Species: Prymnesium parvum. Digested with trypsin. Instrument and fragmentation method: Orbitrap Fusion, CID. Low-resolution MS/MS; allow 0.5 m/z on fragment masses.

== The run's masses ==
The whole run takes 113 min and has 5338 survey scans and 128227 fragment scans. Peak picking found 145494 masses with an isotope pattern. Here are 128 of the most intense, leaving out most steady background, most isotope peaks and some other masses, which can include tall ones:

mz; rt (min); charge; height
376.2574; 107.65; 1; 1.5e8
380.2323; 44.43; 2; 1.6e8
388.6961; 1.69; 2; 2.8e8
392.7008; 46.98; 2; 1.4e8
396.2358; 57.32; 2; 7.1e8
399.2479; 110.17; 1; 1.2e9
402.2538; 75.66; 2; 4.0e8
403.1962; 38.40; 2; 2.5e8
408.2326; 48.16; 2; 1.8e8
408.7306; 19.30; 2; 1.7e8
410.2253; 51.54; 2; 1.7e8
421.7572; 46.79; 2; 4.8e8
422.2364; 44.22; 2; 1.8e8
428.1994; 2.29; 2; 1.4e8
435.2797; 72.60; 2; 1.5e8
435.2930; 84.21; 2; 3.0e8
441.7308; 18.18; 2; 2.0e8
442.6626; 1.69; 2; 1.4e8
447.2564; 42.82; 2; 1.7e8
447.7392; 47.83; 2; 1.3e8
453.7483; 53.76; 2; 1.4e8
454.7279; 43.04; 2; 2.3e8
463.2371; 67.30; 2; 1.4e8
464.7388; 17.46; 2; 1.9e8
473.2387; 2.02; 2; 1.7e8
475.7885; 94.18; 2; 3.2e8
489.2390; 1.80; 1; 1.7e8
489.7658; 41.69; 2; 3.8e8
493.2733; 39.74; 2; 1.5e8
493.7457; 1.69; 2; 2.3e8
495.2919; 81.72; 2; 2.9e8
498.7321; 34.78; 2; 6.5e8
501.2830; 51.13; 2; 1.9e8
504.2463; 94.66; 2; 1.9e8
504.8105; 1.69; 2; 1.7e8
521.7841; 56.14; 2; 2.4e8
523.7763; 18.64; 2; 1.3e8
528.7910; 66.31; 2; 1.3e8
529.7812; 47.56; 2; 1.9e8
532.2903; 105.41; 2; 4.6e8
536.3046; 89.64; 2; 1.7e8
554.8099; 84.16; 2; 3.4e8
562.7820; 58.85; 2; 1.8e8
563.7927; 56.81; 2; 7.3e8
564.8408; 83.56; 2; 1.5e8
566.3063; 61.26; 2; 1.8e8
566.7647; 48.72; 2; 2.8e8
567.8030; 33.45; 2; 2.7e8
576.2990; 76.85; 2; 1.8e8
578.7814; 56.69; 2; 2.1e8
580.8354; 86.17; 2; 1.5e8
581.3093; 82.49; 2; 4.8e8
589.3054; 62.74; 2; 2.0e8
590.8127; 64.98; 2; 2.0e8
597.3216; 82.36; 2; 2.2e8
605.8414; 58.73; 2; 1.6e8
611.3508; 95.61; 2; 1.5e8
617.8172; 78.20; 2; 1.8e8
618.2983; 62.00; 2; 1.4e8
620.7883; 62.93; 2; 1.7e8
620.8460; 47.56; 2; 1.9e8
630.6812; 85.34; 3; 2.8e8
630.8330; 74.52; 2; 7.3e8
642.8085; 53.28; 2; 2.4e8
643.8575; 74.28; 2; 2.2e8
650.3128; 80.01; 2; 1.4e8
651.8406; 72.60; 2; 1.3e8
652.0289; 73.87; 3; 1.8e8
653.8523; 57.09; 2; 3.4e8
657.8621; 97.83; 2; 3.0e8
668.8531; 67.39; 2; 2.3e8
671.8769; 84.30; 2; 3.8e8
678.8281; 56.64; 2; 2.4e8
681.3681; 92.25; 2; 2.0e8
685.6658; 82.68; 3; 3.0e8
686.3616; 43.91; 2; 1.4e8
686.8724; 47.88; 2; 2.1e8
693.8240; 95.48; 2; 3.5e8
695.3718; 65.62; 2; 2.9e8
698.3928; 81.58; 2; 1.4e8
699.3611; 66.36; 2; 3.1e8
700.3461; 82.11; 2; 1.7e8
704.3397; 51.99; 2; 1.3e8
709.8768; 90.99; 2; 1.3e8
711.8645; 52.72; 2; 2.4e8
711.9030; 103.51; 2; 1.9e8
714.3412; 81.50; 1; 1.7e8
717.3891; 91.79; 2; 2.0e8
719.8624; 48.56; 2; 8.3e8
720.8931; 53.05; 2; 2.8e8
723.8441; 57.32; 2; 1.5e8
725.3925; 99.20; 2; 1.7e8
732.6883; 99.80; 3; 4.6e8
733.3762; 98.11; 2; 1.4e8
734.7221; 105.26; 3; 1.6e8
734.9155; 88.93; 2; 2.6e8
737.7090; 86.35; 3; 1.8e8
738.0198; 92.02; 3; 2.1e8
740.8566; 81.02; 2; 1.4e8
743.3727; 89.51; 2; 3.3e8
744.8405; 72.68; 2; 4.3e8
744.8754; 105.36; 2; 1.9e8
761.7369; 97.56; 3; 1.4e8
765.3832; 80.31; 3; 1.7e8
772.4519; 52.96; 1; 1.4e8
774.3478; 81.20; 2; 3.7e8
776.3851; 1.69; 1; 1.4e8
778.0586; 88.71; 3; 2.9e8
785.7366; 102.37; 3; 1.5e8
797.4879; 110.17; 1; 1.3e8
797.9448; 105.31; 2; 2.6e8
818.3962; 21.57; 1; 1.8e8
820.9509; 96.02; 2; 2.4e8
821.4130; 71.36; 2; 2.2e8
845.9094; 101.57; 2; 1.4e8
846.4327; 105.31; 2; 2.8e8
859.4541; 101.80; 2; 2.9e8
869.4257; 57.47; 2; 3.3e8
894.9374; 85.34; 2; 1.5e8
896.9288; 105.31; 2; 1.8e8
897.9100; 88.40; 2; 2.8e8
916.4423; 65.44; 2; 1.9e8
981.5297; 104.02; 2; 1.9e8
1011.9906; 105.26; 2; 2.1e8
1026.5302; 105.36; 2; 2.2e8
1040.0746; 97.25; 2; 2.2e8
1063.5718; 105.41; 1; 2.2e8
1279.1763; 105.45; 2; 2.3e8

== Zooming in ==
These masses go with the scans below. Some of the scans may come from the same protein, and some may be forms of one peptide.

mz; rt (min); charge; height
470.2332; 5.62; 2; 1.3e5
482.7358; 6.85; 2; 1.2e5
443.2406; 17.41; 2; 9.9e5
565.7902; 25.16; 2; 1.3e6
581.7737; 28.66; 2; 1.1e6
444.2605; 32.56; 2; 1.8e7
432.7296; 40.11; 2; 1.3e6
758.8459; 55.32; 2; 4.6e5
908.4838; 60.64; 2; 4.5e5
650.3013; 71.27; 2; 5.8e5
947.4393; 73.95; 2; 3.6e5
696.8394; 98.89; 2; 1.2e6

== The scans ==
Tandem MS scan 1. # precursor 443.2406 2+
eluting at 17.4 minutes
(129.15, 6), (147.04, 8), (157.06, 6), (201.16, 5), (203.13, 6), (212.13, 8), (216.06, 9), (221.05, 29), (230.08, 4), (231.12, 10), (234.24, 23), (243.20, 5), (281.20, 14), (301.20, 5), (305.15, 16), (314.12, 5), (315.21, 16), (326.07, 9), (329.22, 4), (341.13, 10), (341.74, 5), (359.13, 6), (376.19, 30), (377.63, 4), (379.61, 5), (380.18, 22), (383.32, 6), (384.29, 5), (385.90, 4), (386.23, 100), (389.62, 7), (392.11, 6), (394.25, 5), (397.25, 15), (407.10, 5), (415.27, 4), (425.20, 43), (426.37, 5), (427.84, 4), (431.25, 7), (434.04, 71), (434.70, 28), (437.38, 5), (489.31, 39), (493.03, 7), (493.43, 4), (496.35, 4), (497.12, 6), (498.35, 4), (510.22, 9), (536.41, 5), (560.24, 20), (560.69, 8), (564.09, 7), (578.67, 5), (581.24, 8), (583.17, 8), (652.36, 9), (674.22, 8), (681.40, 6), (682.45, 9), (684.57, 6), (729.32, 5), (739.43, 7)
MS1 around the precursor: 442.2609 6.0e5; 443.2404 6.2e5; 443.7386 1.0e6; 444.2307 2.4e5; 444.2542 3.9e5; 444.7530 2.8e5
Identified fragments:
147.04	y1
234.24	y2
305.15	y3
376.19	y4
489.31	y5
560.24	y6
674.22	y7
386.23	y8(2+)
212.13	b3
326.07	b4
397.25	b5
510.22	b6
581.24	b7
652.36	b8
739.43	b9
129.15	y1-H2O
216.06	y2-H2O
359.13	y4-NH3
380.18	b5-NH3
434.04	precursor-H2O(2+)
Matches: {"GGPNALAASK": "99%"}

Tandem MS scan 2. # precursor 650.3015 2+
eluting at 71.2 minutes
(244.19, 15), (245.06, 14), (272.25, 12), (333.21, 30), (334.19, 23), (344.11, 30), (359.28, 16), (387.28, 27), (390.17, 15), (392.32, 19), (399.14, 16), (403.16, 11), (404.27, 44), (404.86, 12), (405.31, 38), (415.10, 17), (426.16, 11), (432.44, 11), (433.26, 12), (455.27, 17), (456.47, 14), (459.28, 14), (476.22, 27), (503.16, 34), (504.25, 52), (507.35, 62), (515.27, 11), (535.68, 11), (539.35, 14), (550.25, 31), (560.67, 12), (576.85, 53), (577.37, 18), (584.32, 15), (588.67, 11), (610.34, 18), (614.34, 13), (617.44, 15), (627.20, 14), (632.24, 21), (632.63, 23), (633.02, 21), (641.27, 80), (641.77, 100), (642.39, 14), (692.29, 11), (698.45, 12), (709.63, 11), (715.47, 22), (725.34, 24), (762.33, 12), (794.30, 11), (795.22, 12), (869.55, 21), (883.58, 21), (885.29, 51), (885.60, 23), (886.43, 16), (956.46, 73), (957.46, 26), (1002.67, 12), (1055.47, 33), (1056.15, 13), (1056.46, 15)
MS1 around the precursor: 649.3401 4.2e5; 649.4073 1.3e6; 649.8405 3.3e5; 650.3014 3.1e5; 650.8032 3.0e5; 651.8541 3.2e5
Identified fragments:
392.32	y4
539.35	y5
610.34	y6
725.34	y7
885.29	y8
956.46	y9
1055.47	y10
576.85	y11(2+)
344.11	b3
415.10	b4
387.28	a4
641.27	precursor-H2O(2+)
957.46	y9 iso1
Matches: {"FPVAC(cam)DAFSASK": "99%"}

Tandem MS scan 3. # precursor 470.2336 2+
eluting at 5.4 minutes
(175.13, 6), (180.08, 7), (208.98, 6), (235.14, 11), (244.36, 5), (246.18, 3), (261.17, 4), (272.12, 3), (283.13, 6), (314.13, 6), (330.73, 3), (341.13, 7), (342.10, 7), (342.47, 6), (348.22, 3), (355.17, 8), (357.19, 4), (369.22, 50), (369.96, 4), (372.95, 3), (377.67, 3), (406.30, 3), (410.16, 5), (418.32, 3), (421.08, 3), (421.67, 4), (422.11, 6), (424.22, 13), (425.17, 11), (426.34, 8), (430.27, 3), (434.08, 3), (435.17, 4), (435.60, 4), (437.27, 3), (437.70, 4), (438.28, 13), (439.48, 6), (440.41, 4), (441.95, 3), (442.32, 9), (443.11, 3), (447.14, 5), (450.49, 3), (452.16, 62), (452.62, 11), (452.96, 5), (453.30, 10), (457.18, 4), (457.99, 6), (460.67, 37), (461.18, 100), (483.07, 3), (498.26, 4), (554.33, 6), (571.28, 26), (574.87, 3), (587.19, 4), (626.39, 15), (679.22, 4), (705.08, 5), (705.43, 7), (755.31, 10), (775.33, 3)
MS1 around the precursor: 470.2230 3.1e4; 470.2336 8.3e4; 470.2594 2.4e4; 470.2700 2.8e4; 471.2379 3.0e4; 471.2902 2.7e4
Identified fragments:
175.13	y1
272.12	y2
369.22	y3
498.26	y4
626.39	y5
314.13	b4
442.32	b5
571.28	b6
424.22	b5-H2O
554.33	b6-NH3
461.18	precursor-H2O(2+)
Matches: {"GGAQQEPPR": "99%"}

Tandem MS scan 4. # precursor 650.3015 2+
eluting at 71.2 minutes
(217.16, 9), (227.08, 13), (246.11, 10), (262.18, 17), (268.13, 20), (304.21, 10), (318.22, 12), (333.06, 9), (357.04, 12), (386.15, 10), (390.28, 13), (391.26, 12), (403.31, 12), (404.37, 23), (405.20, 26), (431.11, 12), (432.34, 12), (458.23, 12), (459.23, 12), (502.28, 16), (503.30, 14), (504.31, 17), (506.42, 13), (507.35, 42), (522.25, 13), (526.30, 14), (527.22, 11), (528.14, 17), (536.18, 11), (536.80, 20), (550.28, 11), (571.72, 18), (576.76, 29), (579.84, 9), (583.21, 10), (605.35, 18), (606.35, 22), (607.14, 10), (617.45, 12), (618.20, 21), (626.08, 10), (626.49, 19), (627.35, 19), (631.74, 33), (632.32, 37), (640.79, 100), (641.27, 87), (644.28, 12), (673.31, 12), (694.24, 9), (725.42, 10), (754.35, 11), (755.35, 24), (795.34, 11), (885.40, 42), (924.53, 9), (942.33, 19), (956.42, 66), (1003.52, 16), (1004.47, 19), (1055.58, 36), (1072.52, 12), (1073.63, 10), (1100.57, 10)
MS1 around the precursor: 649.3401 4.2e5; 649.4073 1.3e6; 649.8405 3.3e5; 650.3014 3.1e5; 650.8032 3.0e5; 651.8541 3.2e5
The same precursor as scan 2 and at about the same time. The peaks in common include that scan's y7, y8, y9, y10 and y11(2+).
Identified fragments:
725.42	y7
885.40	y8
956.42	y9
1055.58	y10
576.76	y11(2+)
522.25	y5-NH3
227.08	b2-H2O
217.16	a2 or y2-NH3
641.27	precursor-H2O(2+)
Matches: {"FPVAC(cam)DAFSASK": "90%"}

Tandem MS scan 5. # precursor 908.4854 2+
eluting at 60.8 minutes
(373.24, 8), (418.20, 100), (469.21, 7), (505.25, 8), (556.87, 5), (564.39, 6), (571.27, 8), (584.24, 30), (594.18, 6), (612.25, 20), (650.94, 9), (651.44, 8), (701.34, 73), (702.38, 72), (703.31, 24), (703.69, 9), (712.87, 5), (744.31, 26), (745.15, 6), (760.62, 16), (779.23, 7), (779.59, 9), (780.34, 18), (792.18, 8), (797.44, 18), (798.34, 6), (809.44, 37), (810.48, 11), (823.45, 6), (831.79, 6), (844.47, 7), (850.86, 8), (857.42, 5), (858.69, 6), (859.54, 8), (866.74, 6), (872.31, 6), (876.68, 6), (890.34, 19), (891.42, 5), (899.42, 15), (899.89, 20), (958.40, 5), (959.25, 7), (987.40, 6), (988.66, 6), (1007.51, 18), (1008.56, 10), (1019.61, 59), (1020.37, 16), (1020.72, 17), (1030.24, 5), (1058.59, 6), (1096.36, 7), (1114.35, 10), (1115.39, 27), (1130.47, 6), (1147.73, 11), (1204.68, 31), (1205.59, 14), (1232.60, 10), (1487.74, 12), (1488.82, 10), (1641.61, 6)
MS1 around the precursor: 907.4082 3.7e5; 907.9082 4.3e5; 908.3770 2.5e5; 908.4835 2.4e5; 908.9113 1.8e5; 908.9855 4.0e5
Identified fragments:
373.24	y3
584.24	y5
809.44	y7
1019.61	y9
1147.73	y10
1204.68	y11
1487.74	y14
744.31	y14(2+)
823.45	y16(2+)
612.25	b7
797.44	b9
1007.51	b11
1232.60	b13
469.21	y4-H2O
1130.47	y10-NH3
651.44	b8-H2O
780.34	b9-NH3 or y15(2+)
899.42	precursor-H2O(2+)
798.34	b9 iso1
810.48	y7 iso1
1008.56	b11 iso1
1205.59	y11 iso1
1488.82	y14 iso1
Matches: {"VASAPSVGQPLPQPNPTR": "99%"}

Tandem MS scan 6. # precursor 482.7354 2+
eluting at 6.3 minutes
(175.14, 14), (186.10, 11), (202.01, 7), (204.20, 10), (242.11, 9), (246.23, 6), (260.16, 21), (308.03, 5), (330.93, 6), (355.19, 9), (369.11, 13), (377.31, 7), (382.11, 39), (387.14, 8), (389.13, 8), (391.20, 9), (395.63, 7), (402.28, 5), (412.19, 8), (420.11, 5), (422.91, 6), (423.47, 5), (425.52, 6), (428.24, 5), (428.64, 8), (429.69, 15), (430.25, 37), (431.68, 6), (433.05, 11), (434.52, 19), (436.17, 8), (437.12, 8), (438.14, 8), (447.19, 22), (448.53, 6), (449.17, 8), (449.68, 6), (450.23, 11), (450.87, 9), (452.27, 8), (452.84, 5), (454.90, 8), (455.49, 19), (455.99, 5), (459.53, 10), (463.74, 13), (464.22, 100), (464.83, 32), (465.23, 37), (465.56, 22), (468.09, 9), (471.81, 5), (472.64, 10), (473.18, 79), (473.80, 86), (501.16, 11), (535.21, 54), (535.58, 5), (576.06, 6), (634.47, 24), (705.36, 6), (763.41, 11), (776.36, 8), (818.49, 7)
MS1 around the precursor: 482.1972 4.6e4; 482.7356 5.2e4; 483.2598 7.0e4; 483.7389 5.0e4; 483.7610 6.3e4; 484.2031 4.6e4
Identified fragments:
175.14	y1
377.31	y3
464.22	y4
535.21	y5
634.47	y6
705.36	y7
776.36	y8
260.16	b3
430.25	b5
501.16	b6
447.19	y4-NH3
242.11	b3-H2O
412.19	b5-H2O
402.28	a5
473.80	precursor-H2O(2+)
Matches: {"STAAVASDSR": "99%"}

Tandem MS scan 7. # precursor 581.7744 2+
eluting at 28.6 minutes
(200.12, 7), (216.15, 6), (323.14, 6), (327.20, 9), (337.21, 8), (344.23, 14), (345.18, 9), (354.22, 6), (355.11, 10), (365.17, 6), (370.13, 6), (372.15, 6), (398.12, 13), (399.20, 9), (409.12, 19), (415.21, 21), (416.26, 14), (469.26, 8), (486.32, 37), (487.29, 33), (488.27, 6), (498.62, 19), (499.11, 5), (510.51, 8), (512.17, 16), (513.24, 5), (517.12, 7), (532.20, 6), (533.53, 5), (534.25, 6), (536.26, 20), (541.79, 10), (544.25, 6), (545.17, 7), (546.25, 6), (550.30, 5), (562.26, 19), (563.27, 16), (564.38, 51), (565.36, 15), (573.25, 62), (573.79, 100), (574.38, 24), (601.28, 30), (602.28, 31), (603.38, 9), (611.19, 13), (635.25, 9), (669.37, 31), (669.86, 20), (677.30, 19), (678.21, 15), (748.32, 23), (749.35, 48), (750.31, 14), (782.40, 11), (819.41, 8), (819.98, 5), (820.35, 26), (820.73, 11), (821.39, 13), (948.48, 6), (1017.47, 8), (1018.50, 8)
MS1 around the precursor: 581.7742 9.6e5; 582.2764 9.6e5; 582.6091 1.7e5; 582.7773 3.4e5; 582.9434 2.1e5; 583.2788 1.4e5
Identified fragments:
486.32	y4
601.28	y5
748.32	y6
819.41	y7
216.15	b3
344.23	b4
415.21	b5
562.26	b6
677.30	b7
372.15	y3-NH3
469.26	y4-NH3
327.20	b4-NH3
398.12	b5-NH3
544.25	b6-H2O
545.17	b6-NH3
534.25	a6
573.25	precursor-H2O(2+)
Matches: {"SGAQAFDPNQK": "99%"}

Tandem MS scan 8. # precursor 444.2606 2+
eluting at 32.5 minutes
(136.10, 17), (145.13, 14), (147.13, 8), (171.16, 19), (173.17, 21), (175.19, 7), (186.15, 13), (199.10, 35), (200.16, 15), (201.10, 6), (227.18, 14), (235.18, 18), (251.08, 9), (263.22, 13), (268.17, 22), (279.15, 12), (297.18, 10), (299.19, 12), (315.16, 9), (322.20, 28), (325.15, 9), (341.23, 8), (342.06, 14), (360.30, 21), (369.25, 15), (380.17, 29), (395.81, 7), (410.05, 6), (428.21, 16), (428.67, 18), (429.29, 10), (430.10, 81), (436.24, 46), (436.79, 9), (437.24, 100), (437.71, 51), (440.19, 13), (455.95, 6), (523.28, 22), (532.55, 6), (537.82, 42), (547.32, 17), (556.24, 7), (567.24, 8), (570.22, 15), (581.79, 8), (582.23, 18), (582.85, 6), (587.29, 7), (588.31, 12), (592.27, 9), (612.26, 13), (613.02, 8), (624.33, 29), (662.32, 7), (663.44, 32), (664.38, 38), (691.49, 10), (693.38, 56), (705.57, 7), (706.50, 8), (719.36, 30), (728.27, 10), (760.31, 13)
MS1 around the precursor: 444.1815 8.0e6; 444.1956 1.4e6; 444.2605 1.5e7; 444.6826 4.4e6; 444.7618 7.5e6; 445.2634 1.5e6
Identified fragments: none
Matches: unassigned

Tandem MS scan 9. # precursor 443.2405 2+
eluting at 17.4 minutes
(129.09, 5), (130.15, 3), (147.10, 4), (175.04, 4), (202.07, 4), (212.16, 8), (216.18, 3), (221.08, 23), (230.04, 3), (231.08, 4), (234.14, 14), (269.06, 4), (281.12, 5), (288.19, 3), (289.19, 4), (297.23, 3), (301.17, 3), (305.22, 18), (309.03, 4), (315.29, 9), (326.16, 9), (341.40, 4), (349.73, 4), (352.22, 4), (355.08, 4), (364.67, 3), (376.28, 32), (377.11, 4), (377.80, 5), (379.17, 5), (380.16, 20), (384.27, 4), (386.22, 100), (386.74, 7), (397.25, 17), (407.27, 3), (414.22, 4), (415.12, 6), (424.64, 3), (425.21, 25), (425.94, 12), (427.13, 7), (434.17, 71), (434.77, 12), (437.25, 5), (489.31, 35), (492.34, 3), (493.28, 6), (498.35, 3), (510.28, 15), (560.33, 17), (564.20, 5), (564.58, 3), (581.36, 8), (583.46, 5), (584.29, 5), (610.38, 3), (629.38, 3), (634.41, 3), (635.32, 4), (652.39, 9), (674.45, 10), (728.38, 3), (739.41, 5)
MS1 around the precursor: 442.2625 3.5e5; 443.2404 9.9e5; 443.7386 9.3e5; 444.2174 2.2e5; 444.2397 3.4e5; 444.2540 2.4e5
Same precursor as scan 1 and at about the same time. Shared peaks include scan 1's y1, y2, y3, y4, y5, y6, y7 and y8(2+).
Identified fragments:
147.10	y1
234.14	y2
305.22	y3
376.28	y4
489.31	y5
560.33	y6
674.45	y7
386.22	y8(2+)
212.16	b3
326.16	b4
397.25	b5
510.28	b6
581.36	b7
652.39	b8
739.41	b9
129.09	y1-H2O
216.18	y2-H2O
288.19	y3-NH3
379.17	b5-H2O
380.16	b5-NH3
492.34	b6-H2O
493.28	b6-NH3
634.41	b8-H2O
635.32	b8-NH3
434.17	precursor-H2O(2+)
377.11	y4 iso1
Matches: {"GGPNALAASK": "99%"}

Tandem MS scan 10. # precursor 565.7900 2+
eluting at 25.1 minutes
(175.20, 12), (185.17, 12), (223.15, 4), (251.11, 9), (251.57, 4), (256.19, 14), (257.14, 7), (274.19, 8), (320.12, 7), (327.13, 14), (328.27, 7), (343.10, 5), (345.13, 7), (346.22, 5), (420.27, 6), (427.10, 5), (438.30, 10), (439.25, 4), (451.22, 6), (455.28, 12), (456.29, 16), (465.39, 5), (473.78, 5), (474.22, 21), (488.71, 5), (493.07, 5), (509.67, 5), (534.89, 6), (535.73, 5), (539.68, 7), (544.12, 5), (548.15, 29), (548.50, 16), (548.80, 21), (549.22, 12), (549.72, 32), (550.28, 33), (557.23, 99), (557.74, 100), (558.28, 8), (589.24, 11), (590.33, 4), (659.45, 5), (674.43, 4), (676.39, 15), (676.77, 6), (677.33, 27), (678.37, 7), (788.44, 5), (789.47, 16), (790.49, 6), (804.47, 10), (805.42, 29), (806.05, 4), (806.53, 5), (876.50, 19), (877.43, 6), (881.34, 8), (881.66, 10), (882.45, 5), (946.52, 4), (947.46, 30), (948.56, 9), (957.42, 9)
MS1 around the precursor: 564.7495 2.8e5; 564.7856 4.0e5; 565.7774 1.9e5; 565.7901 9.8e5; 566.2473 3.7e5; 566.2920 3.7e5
Identified fragments:
175.20	y1
274.19	y2
345.13	y3
474.22	y4
589.24	y5
676.39	y6
804.47	y7
946.52	y9
473.78	y9(2+)
185.17	b2
256.19	b3
327.13	b4
455.28	b5
456.29	y4-H2O
438.30	b5-NH3 or y8(2+)
557.23	precursor-H2O(2+)
557.74	precursor-NH3(2+)
590.33	y5 iso1
Matches: {"LAAAQSDEAVR": "99%"}

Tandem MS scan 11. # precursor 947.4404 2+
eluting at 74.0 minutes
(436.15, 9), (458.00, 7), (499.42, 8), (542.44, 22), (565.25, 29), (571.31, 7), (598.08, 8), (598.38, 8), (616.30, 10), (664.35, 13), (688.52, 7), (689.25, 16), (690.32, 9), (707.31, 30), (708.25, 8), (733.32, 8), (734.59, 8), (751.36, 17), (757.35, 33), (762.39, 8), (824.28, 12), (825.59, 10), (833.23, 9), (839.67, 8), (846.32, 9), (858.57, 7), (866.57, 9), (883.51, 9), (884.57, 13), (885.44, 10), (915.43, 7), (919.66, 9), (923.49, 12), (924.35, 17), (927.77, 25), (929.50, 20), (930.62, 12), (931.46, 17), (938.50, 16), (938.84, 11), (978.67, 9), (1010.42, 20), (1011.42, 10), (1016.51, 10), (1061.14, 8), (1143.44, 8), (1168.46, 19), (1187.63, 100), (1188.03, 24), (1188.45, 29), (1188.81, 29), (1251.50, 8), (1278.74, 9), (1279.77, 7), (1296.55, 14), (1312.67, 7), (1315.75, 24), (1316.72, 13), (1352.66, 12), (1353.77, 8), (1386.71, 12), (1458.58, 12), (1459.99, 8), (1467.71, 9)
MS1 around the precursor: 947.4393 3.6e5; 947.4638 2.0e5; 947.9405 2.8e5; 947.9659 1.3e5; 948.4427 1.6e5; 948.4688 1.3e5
Identified fragments:
542.44	y6
757.35	y8
436.15	y9(2+)
927.77	y10
1187.63	y12
1315.75	y13
1386.71	y14
707.31	b6
1251.50	b11
1352.66	b12
689.25	b6-H2O
938.50	precursor-H2O(2+)
708.25	b6 iso1
1316.72	y13 iso1
1353.77	b12 iso1
Matches: {"MDTC(cam)AQPYGINTPGALGK": "99%"}

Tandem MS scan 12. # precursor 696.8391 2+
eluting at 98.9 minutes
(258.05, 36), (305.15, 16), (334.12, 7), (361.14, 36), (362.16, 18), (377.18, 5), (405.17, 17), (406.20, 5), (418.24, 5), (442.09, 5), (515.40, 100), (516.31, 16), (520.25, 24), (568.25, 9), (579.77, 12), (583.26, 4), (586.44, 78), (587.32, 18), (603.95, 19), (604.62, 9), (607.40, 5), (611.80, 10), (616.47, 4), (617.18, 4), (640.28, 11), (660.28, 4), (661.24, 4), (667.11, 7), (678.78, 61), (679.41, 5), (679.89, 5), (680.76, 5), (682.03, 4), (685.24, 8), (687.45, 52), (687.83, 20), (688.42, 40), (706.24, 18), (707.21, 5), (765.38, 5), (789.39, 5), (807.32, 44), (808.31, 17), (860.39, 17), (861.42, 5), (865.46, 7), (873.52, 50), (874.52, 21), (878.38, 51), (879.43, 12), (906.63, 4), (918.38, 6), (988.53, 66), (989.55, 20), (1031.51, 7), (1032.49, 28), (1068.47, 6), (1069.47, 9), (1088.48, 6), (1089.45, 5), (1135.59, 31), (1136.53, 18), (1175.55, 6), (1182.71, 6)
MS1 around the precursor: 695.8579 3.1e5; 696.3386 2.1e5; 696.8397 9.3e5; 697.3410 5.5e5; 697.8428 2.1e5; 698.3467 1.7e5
Identified fragments:
305.15	y3
418.24	y4
515.40	y5
586.44	y6
687.45	y7
873.52	y8
988.53	y9
1135.59	y10
603.95	y11(2+)
258.05	b3
405.17	b4
520.25	b5
706.24	b6
807.32	b7
878.38	b8
1088.48	b10
1175.55	b11
789.39	b7-H2O
860.39	b8-H2O
377.18	a4
687.83	precursor-H2O(2+)
406.20	b4 iso1
516.31	y5 iso1
587.32	y6 iso1
707.21	b6 iso1
808.31	b7 iso1
861.42	b8-H2O iso1
874.52	y8 iso1
879.43	b8 iso1
989.55	y9 iso1
1089.45	b10 iso1
1136.53	y10 iso1
Matches: {"DAAFDWTAPLSAK": "99%"}

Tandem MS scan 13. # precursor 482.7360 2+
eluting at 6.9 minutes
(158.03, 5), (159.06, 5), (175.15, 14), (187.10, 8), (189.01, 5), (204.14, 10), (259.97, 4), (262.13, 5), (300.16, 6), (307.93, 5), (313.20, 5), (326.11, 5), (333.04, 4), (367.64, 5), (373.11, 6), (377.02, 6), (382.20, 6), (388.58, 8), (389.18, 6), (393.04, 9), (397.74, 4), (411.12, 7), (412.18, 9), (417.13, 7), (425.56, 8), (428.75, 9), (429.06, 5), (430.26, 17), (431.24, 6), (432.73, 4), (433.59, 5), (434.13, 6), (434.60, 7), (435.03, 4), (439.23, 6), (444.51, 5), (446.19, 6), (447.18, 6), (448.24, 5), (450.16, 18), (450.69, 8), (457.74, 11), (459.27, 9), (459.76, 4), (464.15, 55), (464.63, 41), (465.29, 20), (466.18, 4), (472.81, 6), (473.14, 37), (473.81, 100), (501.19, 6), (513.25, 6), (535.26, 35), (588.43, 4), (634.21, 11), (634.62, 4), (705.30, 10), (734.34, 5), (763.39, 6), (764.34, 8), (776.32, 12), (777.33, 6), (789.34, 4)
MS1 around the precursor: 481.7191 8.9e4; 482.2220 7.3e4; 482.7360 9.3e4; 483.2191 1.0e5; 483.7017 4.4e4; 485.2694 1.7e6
Same precursor as scan 6. The peaks in common include scan 6's b5, b6, y1, y4, y5, y6, y7 and y8.
Identified fragments:
175.15	y1
262.13	y2
464.15	y4
535.26	y5
634.21	y6
705.30	y7
776.32	y8
189.01	b2
430.26	b5
501.19	b6
588.43	b7
158.03	y1-NH3
446.19	y4-H2O
447.18	y4-NH3
313.20	b4-H2O
412.18	b5-H2O
473.81	precursor-H2O(2+)
431.24	b5 iso1
777.33	y8 iso1
Matches: {"STAAVASDSR": "99%"}

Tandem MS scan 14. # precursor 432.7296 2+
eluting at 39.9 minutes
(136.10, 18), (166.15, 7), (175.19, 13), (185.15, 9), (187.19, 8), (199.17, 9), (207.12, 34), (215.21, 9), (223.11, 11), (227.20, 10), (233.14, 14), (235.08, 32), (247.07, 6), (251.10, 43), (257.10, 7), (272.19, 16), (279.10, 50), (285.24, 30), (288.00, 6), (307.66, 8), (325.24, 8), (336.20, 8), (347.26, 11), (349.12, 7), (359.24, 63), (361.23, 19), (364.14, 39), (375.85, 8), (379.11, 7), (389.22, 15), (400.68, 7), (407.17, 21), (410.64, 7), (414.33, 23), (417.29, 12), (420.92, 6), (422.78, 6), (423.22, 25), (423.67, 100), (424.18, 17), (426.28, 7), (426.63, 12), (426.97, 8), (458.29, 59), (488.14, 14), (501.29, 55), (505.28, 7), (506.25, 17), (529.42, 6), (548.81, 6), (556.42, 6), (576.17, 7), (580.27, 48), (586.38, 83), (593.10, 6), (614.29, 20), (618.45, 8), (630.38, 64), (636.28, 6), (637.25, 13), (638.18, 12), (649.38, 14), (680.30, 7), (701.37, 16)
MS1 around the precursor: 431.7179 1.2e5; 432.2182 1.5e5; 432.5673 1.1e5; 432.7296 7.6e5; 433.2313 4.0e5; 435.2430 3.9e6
Identified fragments:
175.19	y1
359.24	y3
458.29	y4
529.42	y5
586.38	y6
701.37	y7
279.10	b2
336.20	b3
407.17	b4
506.25	b5
389.22	b4-H2O
488.14	b5-H2O
251.10	a2
379.11	a4
423.67	precursor-H2O(2+)
Matches: {"YDGAVALR": "99%"}

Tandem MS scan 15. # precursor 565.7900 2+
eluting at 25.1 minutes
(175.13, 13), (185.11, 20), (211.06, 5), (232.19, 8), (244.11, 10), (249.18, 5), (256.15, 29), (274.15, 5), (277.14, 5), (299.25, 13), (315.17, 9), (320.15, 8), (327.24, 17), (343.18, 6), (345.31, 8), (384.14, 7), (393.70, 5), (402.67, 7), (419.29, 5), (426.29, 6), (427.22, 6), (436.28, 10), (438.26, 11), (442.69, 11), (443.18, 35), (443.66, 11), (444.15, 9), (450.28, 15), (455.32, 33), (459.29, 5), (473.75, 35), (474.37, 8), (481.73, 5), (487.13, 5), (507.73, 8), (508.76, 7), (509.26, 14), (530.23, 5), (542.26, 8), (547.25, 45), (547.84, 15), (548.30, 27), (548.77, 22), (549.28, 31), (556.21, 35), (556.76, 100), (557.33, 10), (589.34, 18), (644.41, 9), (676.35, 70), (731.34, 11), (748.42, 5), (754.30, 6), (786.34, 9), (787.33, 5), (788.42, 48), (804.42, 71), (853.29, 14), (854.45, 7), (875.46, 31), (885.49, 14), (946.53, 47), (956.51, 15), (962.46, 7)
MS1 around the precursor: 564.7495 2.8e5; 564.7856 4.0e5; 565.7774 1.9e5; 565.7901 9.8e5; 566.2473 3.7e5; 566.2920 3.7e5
The same precursor as scan 10 and at about the same time. Shared peaks include that scan's y2, y3, y4, y5, y6, y7, y9 and y9(2+).
Identified fragments:
175.13	y1
274.15	y2
345.31	y3
474.37	y4
589.34	y5
676.35	y6
804.42	y7
402.67	y7(2+)
875.46	y8
946.53	y9
473.75	y9(2+)
509.26	y10(2+)
185.11	b2
256.15	b3
327.24	b4
455.32	b5
542.26	b6
786.34	b8
956.51	b10
299.25	a4
438.26	b5-NH3 or y8(2+)
556.76	precursor-H2O(2+)
Matches: {"LAAAQSDEAVR": "99%"}

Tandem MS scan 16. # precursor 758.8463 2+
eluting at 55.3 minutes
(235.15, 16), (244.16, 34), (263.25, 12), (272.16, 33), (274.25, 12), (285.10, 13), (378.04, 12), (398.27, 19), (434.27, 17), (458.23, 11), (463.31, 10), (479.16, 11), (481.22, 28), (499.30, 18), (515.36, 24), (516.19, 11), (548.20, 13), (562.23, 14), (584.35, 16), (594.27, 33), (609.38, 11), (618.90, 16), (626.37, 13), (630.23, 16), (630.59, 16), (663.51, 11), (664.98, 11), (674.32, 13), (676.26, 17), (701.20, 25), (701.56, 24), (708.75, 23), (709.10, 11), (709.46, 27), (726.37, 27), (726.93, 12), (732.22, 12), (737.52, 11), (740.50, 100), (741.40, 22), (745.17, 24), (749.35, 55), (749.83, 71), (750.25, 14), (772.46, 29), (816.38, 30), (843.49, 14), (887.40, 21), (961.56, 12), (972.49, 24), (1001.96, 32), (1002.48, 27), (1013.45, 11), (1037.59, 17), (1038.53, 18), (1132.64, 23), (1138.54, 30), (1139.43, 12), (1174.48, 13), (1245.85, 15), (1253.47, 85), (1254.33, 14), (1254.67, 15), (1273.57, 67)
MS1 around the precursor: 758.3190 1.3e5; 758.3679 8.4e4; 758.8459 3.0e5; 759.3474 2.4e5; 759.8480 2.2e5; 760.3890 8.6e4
Identified fragments:
458.23	y4
515.36	y5
630.23	y6
772.46	y8
843.49	y9
972.49	y10
1132.64	y11
272.16	b3
674.32	b6
816.38	b8
887.40	b9
1002.48	b10
1174.48	b12
1273.57	b13
244.16	y2 or a3
749.83	precursor-H2O(2+)
516.19	y5 iso1
Matches: {"AAELC(cam)EAAADGDVPK": "99%"}

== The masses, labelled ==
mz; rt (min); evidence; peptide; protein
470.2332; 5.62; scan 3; GGAQQEPPR; Enoyl-CoA hydratase (A0AB34IS93)
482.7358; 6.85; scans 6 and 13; STAAVASDSR; P-type Ca(2+) transporter (A0AB34JSQ9)
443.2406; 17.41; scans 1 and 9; GGPNALAASK; Enoyl-CoA hydratase (A0AB34IS93)
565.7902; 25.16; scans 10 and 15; LAAAQSDEAVR; Enoyl-CoA hydratase (A0AB34IS93)
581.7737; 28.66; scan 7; SGAQAFDPNQK; SPX domain-containing protein (A0AB34J0G9)
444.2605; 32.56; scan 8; not assigned; -
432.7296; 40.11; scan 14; YDGAVALR; SPX domain-containing protein (A0AB34J0G9)
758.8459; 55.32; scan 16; AAELC(cam)EAAADGDVPK; Cyclic nucleotide-binding domain-containing protein (A0AB34IH78)
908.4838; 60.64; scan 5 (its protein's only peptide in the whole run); VASAPSVGQPLPQPNPTR; MORN repeat-containing protein 3 (A0AB34IBJ3) (rests on one peptide)
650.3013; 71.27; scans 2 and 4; FPVAC(cam)DAFSASK; P-type Ca(2+) transporter (A0AB34JSQ9)
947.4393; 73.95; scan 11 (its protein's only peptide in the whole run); MDTC(cam)AQPYGINTPGALGK; Uncharacterized protein (A0AB34JWS7) (rests on one peptide)
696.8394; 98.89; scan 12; DAAFDWTAPLSAK; Enoyl-CoA hydratase (A0AB34IS93)

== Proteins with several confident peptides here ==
- Scans 1, 3, 9, 10, 12 and 15: 4 peptides of Enoyl-CoA hydratase (AB1Y20_010437, A0AB34IS93). These scans cover residues 85-95, 114-122, 240-249 and 261-273 of its 307 residues.
- Scans 2, 4, 6 and 13: 2 peptides of P-type Ca(2+) transporter (AB1Y20_019760, A0AB34JSQ9). These scans cover residues 238-247 and 940-951 of its 1053 residues.
- Scans 7 and 14: 2 peptides of SPX domain-containing protein (AB1Y20_005746, A0AB34J0G9). These scans cover residues 198-208 and 273-280 of its 574 residues.